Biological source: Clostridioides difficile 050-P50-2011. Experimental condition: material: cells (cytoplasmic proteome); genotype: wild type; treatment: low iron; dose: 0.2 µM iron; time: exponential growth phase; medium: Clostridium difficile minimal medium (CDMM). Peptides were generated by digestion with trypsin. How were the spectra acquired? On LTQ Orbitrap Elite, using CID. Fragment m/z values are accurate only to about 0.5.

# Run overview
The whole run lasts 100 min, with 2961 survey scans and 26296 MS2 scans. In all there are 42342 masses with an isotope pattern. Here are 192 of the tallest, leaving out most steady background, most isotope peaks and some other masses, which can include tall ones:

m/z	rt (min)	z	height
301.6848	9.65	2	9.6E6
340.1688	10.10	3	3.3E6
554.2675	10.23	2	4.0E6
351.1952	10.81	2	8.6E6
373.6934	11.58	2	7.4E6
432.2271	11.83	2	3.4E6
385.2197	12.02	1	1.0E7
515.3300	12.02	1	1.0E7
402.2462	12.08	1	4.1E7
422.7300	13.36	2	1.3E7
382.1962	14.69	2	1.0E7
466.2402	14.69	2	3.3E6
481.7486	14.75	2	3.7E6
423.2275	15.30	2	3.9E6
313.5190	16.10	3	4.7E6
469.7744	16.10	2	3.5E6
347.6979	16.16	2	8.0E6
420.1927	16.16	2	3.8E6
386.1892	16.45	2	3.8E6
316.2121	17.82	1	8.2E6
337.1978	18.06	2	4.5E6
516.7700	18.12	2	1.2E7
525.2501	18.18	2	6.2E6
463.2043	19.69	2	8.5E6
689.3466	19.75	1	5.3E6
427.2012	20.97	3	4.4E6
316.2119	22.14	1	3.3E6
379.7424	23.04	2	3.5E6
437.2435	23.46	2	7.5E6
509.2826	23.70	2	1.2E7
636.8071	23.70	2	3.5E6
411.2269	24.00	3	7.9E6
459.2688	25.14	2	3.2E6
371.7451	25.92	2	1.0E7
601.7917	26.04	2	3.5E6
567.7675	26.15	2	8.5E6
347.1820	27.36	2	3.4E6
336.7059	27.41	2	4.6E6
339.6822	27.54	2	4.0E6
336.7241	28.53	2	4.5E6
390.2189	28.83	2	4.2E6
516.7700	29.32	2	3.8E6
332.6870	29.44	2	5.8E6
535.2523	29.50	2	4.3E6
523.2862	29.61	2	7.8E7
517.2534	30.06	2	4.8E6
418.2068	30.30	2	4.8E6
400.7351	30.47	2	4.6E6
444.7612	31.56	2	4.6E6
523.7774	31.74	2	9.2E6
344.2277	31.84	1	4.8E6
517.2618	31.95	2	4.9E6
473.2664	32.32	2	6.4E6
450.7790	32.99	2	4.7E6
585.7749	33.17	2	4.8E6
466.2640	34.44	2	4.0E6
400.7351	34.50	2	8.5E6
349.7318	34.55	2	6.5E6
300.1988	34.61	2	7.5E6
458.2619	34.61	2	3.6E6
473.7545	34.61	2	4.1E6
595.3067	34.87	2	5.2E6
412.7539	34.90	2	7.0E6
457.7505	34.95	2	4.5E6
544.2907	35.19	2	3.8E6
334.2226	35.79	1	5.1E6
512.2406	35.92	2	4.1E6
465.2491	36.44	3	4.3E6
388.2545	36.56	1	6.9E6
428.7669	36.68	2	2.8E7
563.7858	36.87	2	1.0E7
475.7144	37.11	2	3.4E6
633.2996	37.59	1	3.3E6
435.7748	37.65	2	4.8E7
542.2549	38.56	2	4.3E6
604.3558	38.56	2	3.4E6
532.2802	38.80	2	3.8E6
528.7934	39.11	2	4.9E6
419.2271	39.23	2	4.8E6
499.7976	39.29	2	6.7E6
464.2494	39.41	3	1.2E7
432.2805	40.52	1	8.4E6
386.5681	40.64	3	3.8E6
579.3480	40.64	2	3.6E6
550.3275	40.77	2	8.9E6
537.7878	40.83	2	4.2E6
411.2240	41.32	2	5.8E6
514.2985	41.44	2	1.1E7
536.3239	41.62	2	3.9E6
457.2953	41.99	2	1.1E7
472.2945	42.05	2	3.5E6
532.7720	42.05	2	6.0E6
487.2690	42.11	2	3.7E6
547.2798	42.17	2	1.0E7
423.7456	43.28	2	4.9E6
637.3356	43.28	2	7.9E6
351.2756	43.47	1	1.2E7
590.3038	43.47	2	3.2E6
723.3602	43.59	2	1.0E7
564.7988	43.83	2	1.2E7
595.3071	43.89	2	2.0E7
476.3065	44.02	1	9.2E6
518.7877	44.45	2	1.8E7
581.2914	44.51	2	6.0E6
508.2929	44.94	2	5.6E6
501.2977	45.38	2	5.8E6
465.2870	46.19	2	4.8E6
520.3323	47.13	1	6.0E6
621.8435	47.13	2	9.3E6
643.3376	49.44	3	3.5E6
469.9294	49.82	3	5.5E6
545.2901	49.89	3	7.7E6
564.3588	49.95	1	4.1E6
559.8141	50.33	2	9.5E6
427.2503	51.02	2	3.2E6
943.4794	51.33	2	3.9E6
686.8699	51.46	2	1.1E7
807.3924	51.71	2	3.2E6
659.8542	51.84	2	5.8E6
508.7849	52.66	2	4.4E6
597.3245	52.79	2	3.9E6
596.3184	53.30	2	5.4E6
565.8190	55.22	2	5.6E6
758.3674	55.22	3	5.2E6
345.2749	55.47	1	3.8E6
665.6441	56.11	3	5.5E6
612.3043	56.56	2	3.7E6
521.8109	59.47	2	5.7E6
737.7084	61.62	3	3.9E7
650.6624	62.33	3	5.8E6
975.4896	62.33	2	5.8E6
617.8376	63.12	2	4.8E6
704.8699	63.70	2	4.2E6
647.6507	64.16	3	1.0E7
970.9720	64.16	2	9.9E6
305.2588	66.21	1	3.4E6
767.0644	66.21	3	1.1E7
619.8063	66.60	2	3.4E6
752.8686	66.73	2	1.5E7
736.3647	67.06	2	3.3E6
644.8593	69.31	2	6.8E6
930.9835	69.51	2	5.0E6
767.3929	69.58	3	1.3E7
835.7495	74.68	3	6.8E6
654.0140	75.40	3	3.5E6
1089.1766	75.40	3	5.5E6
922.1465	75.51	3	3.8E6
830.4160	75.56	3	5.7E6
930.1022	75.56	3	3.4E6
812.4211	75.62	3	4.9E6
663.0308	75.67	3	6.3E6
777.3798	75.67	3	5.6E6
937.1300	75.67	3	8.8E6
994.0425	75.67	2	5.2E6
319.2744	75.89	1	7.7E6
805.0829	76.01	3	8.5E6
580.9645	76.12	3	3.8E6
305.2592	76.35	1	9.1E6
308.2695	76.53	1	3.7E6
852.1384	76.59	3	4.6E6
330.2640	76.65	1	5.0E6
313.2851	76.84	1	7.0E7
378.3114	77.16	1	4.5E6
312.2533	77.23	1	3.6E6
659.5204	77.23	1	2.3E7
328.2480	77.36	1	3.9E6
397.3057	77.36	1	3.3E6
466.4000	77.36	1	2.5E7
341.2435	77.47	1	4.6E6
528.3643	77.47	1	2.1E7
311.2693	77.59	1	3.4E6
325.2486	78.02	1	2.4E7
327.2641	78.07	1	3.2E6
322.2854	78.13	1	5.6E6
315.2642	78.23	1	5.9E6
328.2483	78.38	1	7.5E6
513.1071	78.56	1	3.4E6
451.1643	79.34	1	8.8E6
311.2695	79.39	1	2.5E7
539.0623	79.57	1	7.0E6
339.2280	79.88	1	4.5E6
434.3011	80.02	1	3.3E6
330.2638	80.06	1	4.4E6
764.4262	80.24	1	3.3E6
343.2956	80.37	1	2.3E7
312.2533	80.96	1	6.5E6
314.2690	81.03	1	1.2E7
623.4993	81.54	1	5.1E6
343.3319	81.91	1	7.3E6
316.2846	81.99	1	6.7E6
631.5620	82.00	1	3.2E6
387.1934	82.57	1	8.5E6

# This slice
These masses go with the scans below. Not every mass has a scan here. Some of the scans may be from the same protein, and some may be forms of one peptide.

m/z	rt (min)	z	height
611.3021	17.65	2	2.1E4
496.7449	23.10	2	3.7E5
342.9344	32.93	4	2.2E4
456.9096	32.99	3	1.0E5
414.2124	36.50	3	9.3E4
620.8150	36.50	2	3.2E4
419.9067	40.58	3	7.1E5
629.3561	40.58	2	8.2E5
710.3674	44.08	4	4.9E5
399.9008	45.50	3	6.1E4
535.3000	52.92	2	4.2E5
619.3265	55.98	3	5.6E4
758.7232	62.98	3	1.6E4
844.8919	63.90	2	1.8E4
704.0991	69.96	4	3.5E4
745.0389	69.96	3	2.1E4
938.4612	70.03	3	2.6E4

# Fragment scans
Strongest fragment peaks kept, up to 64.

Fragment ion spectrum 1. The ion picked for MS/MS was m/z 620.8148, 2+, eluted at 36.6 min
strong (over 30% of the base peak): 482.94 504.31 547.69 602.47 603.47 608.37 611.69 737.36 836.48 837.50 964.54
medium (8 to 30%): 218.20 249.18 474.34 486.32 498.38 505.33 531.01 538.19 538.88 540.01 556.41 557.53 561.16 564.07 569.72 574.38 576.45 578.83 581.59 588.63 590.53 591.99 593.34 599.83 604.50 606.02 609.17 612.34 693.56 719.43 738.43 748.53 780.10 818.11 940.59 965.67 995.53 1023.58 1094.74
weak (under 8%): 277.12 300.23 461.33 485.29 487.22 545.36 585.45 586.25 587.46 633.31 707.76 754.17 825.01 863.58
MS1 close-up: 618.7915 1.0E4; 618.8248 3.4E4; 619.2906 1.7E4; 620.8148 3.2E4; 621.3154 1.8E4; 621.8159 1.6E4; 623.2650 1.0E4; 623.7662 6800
Candidates:
1. FEKVEFNEAK, 0.99
Source protein: Sporulation protein (CD630_27170, Q183F0)
Explained peaks:
- 218.20: y2
- 249.18: a2
- 277.12: b2
- 461.33: y4
- 482.94: y8²⁺
- 486.32: b4-H2O
- 504.31: b4
- 505.33: b4 13C
- 547.69: y9²⁺ or b9²⁺
- 608.37: y5
- 611.69: p-H2O²⁺
- 633.31: b5
- 719.43: y6-H2O
- 737.36: y6
- 738.43: y6 13C
- 836.48: y7
- 837.50: y7 13C
- 964.54: y8
- 965.67: y8 13C
- 995.53: a8
- 1023.58: b8

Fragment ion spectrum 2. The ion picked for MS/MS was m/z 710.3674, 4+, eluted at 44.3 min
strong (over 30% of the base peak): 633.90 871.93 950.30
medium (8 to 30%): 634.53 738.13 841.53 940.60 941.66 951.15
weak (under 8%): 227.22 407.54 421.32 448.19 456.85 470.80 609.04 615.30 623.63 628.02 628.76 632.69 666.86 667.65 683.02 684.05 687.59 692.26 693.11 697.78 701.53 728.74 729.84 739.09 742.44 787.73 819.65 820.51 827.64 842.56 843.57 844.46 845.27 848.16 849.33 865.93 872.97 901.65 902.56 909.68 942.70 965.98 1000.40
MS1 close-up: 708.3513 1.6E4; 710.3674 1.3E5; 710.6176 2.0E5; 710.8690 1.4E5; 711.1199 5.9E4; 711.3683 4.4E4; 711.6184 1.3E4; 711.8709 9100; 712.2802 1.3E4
Candidates:
1. ILASNKDVVPNNVEENNEQDKVEIK, 0.80
Source protein: Sporulation protein (CD630_27170, Q183F0), if the peptide is right
Explained peaks:
- 470.80: b9²⁺
- 666.86: y17³⁺
- 683.02: b13²⁺
- 738.13: y12²⁺ or y19³⁺
- 787.73: y13²⁺
- 841.53: b8
- 842.56: b8 13C
- 871.93: y23³⁺
- 901.65: y15²⁺
- 940.60: b9
- 941.66: b9 13C
- 950.30: y16²⁺

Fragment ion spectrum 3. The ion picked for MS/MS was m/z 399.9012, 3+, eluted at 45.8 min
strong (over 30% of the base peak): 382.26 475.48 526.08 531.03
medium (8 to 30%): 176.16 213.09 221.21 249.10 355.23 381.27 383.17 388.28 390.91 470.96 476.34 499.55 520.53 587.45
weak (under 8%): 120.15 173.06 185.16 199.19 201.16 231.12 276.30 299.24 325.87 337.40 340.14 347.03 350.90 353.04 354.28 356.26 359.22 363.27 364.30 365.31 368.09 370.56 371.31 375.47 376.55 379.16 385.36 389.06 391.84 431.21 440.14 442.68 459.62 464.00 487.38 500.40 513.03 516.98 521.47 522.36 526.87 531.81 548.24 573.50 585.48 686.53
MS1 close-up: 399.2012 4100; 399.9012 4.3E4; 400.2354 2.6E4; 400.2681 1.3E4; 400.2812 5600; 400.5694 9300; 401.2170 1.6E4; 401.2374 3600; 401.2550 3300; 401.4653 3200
Candidates:
1. FTAEVYVLKK, 0.99
Source protein: Elongation factor Tu (tuf1, Q18CE4)
Explained peaks:
- 221.21: a2
- 249.10: b2
- 388.28: y3
- 475.48: y8²⁺
- 487.38: y4
- 526.08: y9²⁺
- 548.24: b5

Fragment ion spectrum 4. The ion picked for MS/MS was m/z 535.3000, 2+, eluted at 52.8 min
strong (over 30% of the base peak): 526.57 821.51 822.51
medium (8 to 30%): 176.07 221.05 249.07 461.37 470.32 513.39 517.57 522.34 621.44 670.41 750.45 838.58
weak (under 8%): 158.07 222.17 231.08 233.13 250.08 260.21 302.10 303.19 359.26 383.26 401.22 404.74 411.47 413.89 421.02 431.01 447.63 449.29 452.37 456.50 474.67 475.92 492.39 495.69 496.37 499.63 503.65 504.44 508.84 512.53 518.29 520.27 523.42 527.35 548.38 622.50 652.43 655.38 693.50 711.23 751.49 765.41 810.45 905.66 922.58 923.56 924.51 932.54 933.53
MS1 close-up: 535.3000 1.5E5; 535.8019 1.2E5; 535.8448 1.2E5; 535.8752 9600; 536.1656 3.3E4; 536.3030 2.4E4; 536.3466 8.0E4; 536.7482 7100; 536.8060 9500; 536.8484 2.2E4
Against scan 3, this peptide measures about 128.10 Da lighter. Recurring here: scan 3's b2 and b5. Moved by the same mass, divided by the ion's charge: that scan's y3 to 260.21 (y2 here), y4 to 359.26 (y3 here), y8²⁺ to 411.47 (y7²⁺ here).
Candidates:
1. FTAEVYVLK, 0.99
Source protein: Elongation factor Tu (tuf1, Q18CE4)
Explained peaks:
- 221.05: a2
- 231.08: b2-H2O
- 249.07: b2
- 260.21: y2
- 302.10: b3-H2O
- 359.26: y3
- 411.47: y7²⁺
- 449.29: b4
- 522.34: y4
- 523.42: y4 13C
- 526.57: p-H2O²⁺
- 548.38: b5
- 621.44: y5
- 622.50: y5 13C
- 711.23: b6
- 750.45: y6
- 751.49: y6 13C
- 810.45: b7
- 821.51: y7
- 822.51: y7 13C
- 922.58: y8
- 923.56: b8
- 924.51: b8 13C

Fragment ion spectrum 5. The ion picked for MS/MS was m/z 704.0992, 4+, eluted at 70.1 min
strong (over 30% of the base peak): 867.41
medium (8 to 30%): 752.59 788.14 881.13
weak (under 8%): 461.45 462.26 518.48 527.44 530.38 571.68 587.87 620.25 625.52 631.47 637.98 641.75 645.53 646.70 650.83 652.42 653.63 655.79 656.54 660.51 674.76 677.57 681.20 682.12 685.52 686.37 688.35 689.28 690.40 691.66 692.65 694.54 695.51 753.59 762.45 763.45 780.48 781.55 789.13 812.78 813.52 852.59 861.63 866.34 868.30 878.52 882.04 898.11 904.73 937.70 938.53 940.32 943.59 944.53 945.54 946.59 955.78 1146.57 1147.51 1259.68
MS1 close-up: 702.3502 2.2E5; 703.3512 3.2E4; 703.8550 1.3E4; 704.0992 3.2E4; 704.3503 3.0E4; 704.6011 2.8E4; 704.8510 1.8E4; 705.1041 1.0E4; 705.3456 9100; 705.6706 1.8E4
Candidates:
1. TLYDRYQLGEAVDFANIDKAPEER, 0.90
Source protein: Elongation factor Tu (tuf1, Q18CE4)
Explained peaks:
- 530.38: y4
- 752.59: y13²⁺
- 788.14: y14²⁺
- 852.59: y15²⁺
- 867.41: y22³⁺
- 881.13: y16²⁺
- 937.70: y17²⁺

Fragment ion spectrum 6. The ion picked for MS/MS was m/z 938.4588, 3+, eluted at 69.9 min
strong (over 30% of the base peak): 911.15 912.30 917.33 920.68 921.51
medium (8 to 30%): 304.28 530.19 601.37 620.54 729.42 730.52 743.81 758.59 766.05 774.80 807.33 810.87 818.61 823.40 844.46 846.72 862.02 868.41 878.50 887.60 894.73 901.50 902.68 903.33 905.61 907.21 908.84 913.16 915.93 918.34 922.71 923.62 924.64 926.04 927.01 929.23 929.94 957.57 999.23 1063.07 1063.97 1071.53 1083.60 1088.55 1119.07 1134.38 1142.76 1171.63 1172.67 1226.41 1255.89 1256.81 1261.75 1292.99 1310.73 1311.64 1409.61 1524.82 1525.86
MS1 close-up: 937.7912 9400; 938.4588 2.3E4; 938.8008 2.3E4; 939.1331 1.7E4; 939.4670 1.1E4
Candidates:
1. TLYDRYQLGEAVDFANIDKAPEER, 0.99
Source protein: Elongation factor Tu (tuf1, Q18CE4)
Explained peaks:
- 304.28: y2
- 530.19: y4
- 601.37: y5
- 620.54: b10²⁺
- 729.42: y6
- 844.46: y7
- 957.57: y8
- 1071.53: y9
- 1142.76: y10 or b20²⁺
- 1255.89: b22²⁺
- 1310.73: b11
- 1409.61: b12
- 1524.82: b13

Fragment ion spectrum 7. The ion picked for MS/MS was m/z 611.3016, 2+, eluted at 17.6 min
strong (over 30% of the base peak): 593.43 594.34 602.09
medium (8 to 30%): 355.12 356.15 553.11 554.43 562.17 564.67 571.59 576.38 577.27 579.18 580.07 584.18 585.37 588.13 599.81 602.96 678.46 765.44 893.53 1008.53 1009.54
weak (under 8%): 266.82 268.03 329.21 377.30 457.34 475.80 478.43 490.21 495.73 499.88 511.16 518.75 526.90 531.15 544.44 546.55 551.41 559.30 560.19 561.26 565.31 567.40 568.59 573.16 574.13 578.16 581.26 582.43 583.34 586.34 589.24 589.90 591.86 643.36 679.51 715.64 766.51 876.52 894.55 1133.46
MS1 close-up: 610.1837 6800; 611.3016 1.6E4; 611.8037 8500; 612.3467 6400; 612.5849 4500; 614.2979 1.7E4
Candidates:
1. VNDQSVTTTEK, 0.99
Source protein: Fructose-1,6-bisphosphatase class 3 (fbp, Q18B55)
Explained peaks:
- 329.21: b3
- 377.30: y3
- 457.34: b4
- 478.43: y4
- 602.09: p-H2O²⁺
- 643.36: b6
- 678.46: y6
- 679.51: y6 13C
- 765.44: y7
- 766.51: y7 13C
- 876.52: y8-NH3
- 893.53: y8
- 894.55: y8 13C
- 1008.53: y9
- 1009.54: y9 13C

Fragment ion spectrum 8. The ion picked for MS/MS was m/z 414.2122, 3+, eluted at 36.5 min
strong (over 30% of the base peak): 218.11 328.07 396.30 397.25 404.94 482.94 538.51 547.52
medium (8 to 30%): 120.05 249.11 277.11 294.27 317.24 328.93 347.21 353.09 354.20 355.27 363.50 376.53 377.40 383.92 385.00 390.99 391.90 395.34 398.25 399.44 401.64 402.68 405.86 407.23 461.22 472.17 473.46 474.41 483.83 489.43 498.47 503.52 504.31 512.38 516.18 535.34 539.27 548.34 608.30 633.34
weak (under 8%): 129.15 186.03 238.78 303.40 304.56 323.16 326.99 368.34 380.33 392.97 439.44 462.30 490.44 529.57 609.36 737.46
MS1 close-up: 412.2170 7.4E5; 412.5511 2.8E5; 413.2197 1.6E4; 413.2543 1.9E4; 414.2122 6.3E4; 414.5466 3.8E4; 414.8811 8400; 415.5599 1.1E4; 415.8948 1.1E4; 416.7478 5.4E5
The same neutral mass as scan 1, in a different charge state and at about the same time. Recurring here: scan 1's b2, b4, b5, y2, y4, y5, y6 and y8²⁺.
Candidates:
1. FEKVEFNEAK, 0.99
Source protein: Sporulation protein (CD630_27170, Q183F0)
Explained peaks:
- 120.05: F immonium
- 129.15: y1-H2O
- 218.11: y2
- 249.11: a2
- 277.11: b2
- 317.24: b5²⁺
- 347.21: y3
- 390.99: b6²⁺
- 461.22: y4
- 462.30: y4 13C
- 482.94: y8²⁺
- 504.31: b4
- 512.38: b8²⁺
- 547.52: y9²⁺
- 608.30: y5
- 609.36: y5 13C
- 633.34: b5
- 737.46: y6

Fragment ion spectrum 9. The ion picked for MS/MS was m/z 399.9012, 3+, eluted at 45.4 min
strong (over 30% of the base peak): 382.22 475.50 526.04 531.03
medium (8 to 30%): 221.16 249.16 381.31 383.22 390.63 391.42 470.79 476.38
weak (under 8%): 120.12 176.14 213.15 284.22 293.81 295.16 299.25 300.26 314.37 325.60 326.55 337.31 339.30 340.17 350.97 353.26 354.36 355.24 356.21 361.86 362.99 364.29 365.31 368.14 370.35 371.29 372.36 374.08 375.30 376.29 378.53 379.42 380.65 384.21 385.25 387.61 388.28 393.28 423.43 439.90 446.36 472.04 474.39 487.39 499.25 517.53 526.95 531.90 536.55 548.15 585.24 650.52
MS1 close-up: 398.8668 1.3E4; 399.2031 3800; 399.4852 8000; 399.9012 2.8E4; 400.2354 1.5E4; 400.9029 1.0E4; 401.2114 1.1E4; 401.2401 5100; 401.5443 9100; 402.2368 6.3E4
The same precursor as scan 3 and at about the same time. Recurring here: scan 3's b2, y3, y4, y8²⁺ and y9²⁺.
Candidates:
1. FTAEVYVLKK, 0.99
Source protein: Elongation factor Tu (tuf1, Q18CE4)
Explained peaks:
- 221.16: a2
- 249.16: b2
- 388.28: y3
- 475.50: y8²⁺
- 487.39: y4
- 526.04: y9²⁺
- 650.52: y5

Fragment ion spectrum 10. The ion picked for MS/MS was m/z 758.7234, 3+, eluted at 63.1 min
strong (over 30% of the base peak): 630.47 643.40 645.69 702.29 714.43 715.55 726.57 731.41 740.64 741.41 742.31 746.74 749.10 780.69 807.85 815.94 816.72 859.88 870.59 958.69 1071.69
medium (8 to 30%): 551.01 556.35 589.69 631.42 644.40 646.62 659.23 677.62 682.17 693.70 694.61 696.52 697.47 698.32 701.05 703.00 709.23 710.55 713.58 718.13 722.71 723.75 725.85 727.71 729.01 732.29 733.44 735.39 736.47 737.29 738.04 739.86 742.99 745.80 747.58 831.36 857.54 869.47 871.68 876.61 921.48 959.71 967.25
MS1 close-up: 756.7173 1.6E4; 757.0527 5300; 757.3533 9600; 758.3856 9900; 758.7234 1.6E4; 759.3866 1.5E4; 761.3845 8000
Candidates:
1. DYNKNNDDVVILGVASPNLGR picked at isotope +1, 0.90
Source protein: Cytochrome C assembly protein (resA, A0AAX3H3J2)
Explained peaks:
- 556.35: y5
- 643.40: y6
- 644.40: y6 13C
- 645.69: b11²⁺
- 702.29: b12²⁺
- 714.43: y7
- 715.55: y7 13C
- 780.69: b14²⁺
- 815.94: b15²⁺
- 859.88: b16²⁺
- 870.59: y9
- 871.68: y9 13C

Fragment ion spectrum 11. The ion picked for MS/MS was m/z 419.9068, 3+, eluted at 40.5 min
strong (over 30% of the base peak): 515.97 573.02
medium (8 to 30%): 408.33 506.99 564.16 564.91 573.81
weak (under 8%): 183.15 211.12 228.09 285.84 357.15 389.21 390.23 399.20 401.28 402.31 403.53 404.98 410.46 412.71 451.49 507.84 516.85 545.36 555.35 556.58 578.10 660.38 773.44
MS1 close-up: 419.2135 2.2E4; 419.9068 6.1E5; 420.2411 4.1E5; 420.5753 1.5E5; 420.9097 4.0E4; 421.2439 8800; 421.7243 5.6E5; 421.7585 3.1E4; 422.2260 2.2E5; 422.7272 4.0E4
Candidates:
1. INEKLDGVLEK, 0.99
Source protein: Sporulation protein (CD630_27170, Q183F0)
Explained peaks:
- 228.09: b2
- 357.15: b3
- 389.21: y3
- 390.23: y3 13C
- 451.49: y8²⁺
- 506.99: y9-H2O²⁺
- 515.97: y9²⁺
- 545.36: y5
- 564.16: y10-H2O²⁺ or y10-NH3²⁺
- 573.02: y10²⁺
- 660.38: y6
- 773.44: y7

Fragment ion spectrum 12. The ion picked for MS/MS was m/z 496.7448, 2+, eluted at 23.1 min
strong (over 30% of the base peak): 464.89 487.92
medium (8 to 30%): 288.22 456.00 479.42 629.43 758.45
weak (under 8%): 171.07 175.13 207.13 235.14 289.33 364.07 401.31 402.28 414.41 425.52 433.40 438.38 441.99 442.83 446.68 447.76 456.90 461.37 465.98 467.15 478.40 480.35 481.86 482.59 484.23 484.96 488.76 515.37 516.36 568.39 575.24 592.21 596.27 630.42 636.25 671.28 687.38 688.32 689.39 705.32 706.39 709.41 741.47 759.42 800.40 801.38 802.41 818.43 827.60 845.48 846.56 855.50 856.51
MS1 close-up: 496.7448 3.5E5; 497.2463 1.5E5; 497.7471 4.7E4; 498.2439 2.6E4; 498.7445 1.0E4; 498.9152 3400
Candidates:
1. M[Oxidation]SENNIIR, 0.99
Source protein: a variant or close relative of Sporulation protein (CD630_27170, Q183F0)
Explained peaks:
- 175.13: y1
- 235.14: b2
- 288.22: y2
- 364.07: b3
- 401.31: y3
- 402.28: y3 13C
- 487.92: p-H2O²⁺
- 515.37: y4
- 516.36: y4 13C
- 629.43: y5
- 630.42: y5 13C
- 687.38: b6-H2O
- 688.32: b6-NH3
- 689.39: b6-NH3 13C
- 705.32: b6
- 706.39: b6 13C
- 758.45: y6
- 759.42: y6 13C
- 801.38: b7-NH3
- 802.41: b7-NH3 13C
- 818.43: b7
- 845.48: y7
- 846.56: y7 13C

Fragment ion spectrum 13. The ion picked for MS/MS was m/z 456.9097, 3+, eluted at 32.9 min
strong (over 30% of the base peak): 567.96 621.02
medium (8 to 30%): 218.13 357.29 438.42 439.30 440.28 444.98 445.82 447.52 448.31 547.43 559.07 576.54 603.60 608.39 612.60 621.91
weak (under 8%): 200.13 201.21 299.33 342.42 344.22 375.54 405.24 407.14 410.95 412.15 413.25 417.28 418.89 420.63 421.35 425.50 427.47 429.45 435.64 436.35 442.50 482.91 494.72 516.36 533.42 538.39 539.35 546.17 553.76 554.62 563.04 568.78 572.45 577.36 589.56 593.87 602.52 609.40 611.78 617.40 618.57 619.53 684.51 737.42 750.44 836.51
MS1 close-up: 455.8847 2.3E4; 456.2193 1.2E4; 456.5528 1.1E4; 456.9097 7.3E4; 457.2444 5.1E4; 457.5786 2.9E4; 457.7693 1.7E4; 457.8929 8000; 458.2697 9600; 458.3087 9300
Compared with scan 1, this peptide measures about 128.09 Da heavier. The peaks in common include that scan's y2, y5, y6, y7 and y8²⁺. Moved by the same mass: scan 1's b2 to 405.24 (b3 here).
Candidates:
1. KFEKVEFNEAK, 0.99
Source protein: Sporulation protein (CD630_27170, Q183F0)
Explained peaks:
- 218.13: y2
- 405.24: b3
- 418.89: y7²⁺
- 482.91: y8²⁺
- 533.42: b4
- 547.43: y9²⁺
- 576.54: b9²⁺
- 608.39: y5
- 609.40: y5 13C
- 621.02: y10²⁺
- 737.42: y6
- 836.51: y7

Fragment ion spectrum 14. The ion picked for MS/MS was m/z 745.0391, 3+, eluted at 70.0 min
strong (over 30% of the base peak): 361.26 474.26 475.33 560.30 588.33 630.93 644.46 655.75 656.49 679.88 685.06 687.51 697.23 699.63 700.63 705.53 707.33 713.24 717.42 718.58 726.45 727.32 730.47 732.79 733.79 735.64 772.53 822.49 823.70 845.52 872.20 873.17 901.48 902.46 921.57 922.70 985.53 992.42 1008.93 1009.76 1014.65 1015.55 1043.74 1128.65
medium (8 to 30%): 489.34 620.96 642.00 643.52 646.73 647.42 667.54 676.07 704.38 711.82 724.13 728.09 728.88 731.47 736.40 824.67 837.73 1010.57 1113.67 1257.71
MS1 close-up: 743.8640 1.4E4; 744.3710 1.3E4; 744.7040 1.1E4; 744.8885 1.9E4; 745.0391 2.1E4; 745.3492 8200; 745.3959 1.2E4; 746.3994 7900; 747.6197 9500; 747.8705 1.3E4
Candidates:
1. TLYDRYQLGEAVDFANIDK picked at isotope +2, 0.99
Source protein: Elongation factor Tu (tuf1, Q18CE4)
Explained peaks:
- 489.34: y4
- 560.30: y5
- 646.73: y12²⁺ or b11-H2O²⁺
- 655.75: b11²⁺
- 705.53: b12²⁺
- 707.33: y6
- 822.49: y7
- 872.20: b15²⁺
- 921.57: y8
- 985.53: b17²⁺
- 992.42: y9
- 1008.93: y17²⁺

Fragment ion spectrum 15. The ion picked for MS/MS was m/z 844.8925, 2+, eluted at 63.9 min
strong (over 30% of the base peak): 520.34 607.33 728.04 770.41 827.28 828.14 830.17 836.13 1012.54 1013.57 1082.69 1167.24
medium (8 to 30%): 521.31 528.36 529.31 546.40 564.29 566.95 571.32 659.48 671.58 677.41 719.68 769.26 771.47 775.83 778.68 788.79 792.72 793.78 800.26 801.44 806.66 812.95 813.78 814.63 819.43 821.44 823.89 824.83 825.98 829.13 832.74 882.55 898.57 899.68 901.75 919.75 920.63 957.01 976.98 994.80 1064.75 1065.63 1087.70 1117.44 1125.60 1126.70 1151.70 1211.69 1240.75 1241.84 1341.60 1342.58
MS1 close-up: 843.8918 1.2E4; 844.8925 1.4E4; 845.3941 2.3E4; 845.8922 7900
Candidates:
1. SFLTDINQYSDTER, 0.99
Source protein: Class I SAM-dependent methyltransferase (KRQ00_001454, A0A9P3WV43)
Explained peaks:
- 520.34: y4
- 521.31: y4 13C
- 546.40: b5-H2O
- 564.29: b5
- 607.33: y5
- 659.48: b6-H2O
- 671.58: y11²⁺
- 677.41: b6
- 728.04: y12²⁺
- 770.41: y6
- 771.47: y6 13C
- 801.44: y13²⁺
- 836.13: p-H2O²⁺
- 898.57: y7
- 899.68: y7 13C
- 1012.54: y8
- 1013.57: y8 13C
- 1082.69: b9
- 1125.60: y9
- 1126.70: y9 13C
- 1151.70: b10-H2O
- 1240.75: y10
- 1341.60: y11
- 1342.58: y11 13C

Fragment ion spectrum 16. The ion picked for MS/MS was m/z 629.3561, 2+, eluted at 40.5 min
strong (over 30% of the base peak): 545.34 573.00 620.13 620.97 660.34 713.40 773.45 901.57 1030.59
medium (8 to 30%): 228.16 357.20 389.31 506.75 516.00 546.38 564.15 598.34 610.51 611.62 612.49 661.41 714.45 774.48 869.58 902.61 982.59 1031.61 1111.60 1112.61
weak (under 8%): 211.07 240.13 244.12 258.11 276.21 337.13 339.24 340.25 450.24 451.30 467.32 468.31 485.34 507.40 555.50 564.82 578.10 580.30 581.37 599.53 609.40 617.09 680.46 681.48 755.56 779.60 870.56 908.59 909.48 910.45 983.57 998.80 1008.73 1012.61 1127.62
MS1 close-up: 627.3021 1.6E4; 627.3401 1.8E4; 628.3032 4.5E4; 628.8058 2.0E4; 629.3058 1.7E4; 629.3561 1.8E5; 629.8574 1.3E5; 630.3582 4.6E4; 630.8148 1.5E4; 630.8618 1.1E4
The same neutral mass as scan 11, in a different charge state and at about the same time. Recurring here: that scan's b3, y3, y5, y6, y7, y8²⁺, y9²⁺ and y10²⁺.
Candidates:
1. INEKLDGVLEK, 0.99
Source protein: Sporulation protein (CD630_27170, Q183F0)
Explained peaks:
- 211.07: b2-NH3
- 228.16: b2
- 258.11: y2-H2O
- 276.21: y2
- 339.24: b3-H2O
- 340.25: b3-NH3
- 357.20: b3
- 389.31: y3
- 451.30: y8²⁺
- 467.32: b4-H2O
- 468.31: b4-NH3
- 485.34: b4
- 506.75: y9-H2O²⁺
- 516.00: y9²⁺
- 545.34: y5
- 546.38: y5 13C
- 573.00: y10²⁺
- 580.30: b5-H2O
- 581.37: b5-NH3
- 598.34: b5
- 599.53: b5 13C
- 620.13: p-H2O²⁺
- 660.34: y6
- 661.41: y6 13C
- 713.40: b6
- 714.45: b6 13C
- 773.45: y7
- 774.48: y7 13C
- 869.58: b8
- 870.56: b8 13C
- 901.57: y8
- 902.61: y8 13C
- 982.59: b9
- 983.57: b9 13C
- 1012.61: y9-H2O
- 1030.59: y9
- 1031.61: y9 13C
- 1111.60: b10
- 1112.61: b10 13C
- 1127.62: y10-NH3

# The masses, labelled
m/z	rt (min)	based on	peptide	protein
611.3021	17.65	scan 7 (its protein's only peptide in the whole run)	VNDQSVTTTEK	fbp (rests on one peptide)
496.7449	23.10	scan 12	M[Oxidation]SENNIIR	a variant or close relative of Sporulation protein (Q183F0)
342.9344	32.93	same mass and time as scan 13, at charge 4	KFEKVEFNEAK	Sporulation protein (Q183F0)
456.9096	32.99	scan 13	KFEKVEFNEAK	Sporulation protein (Q183F0)
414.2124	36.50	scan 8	FEKVEFNEAK	Sporulation protein (Q183F0)
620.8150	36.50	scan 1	FEKVEFNEAK	Sporulation protein (Q183F0)
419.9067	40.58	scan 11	INEKLDGVLEK	Sporulation protein (Q183F0)
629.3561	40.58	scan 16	INEKLDGVLEK	Sporulation protein (Q183F0)
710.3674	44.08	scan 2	ILASNKDVVPNNVEENNEQDKVEIK (uncertain)	Sporulation protein (Q183F0), if the peptide is right
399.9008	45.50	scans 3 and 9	FTAEVYVLKK	tuf1
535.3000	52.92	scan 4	FTAEVYVLK	tuf1
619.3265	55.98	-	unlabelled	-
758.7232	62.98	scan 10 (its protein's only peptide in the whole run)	DYNKNNDDVVILGVASPNLGR picked at isotope +1	resA (rests on one peptide)
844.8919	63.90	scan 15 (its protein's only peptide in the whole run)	SFLTDINQYSDTER	Class I SAM-dependent methyltransferase (A0A9P3WV43) (rests on one peptide)
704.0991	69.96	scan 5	TLYDRYQLGEAVDFANIDKAPEER	tuf1
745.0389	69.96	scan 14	TLYDRYQLGEAVDFANIDK picked at isotope +2	tuf1
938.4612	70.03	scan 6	TLYDRYQLGEAVDFANIDKAPEER	tuf1

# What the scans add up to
- Scans 1, 8, 11, 12, 13 and 16: 4 peptides of Sporulation protein (CD630_27170, Q183F0) or of its close relatives. Scan 2 may belong here too.
- Scans 3, 4, 5, 6, 9 and 14: 4 peptides of Elongation factor Tu (tuf1, Q18CE4). These scans cover residues 35-58 and 308-317 of its 397 residues.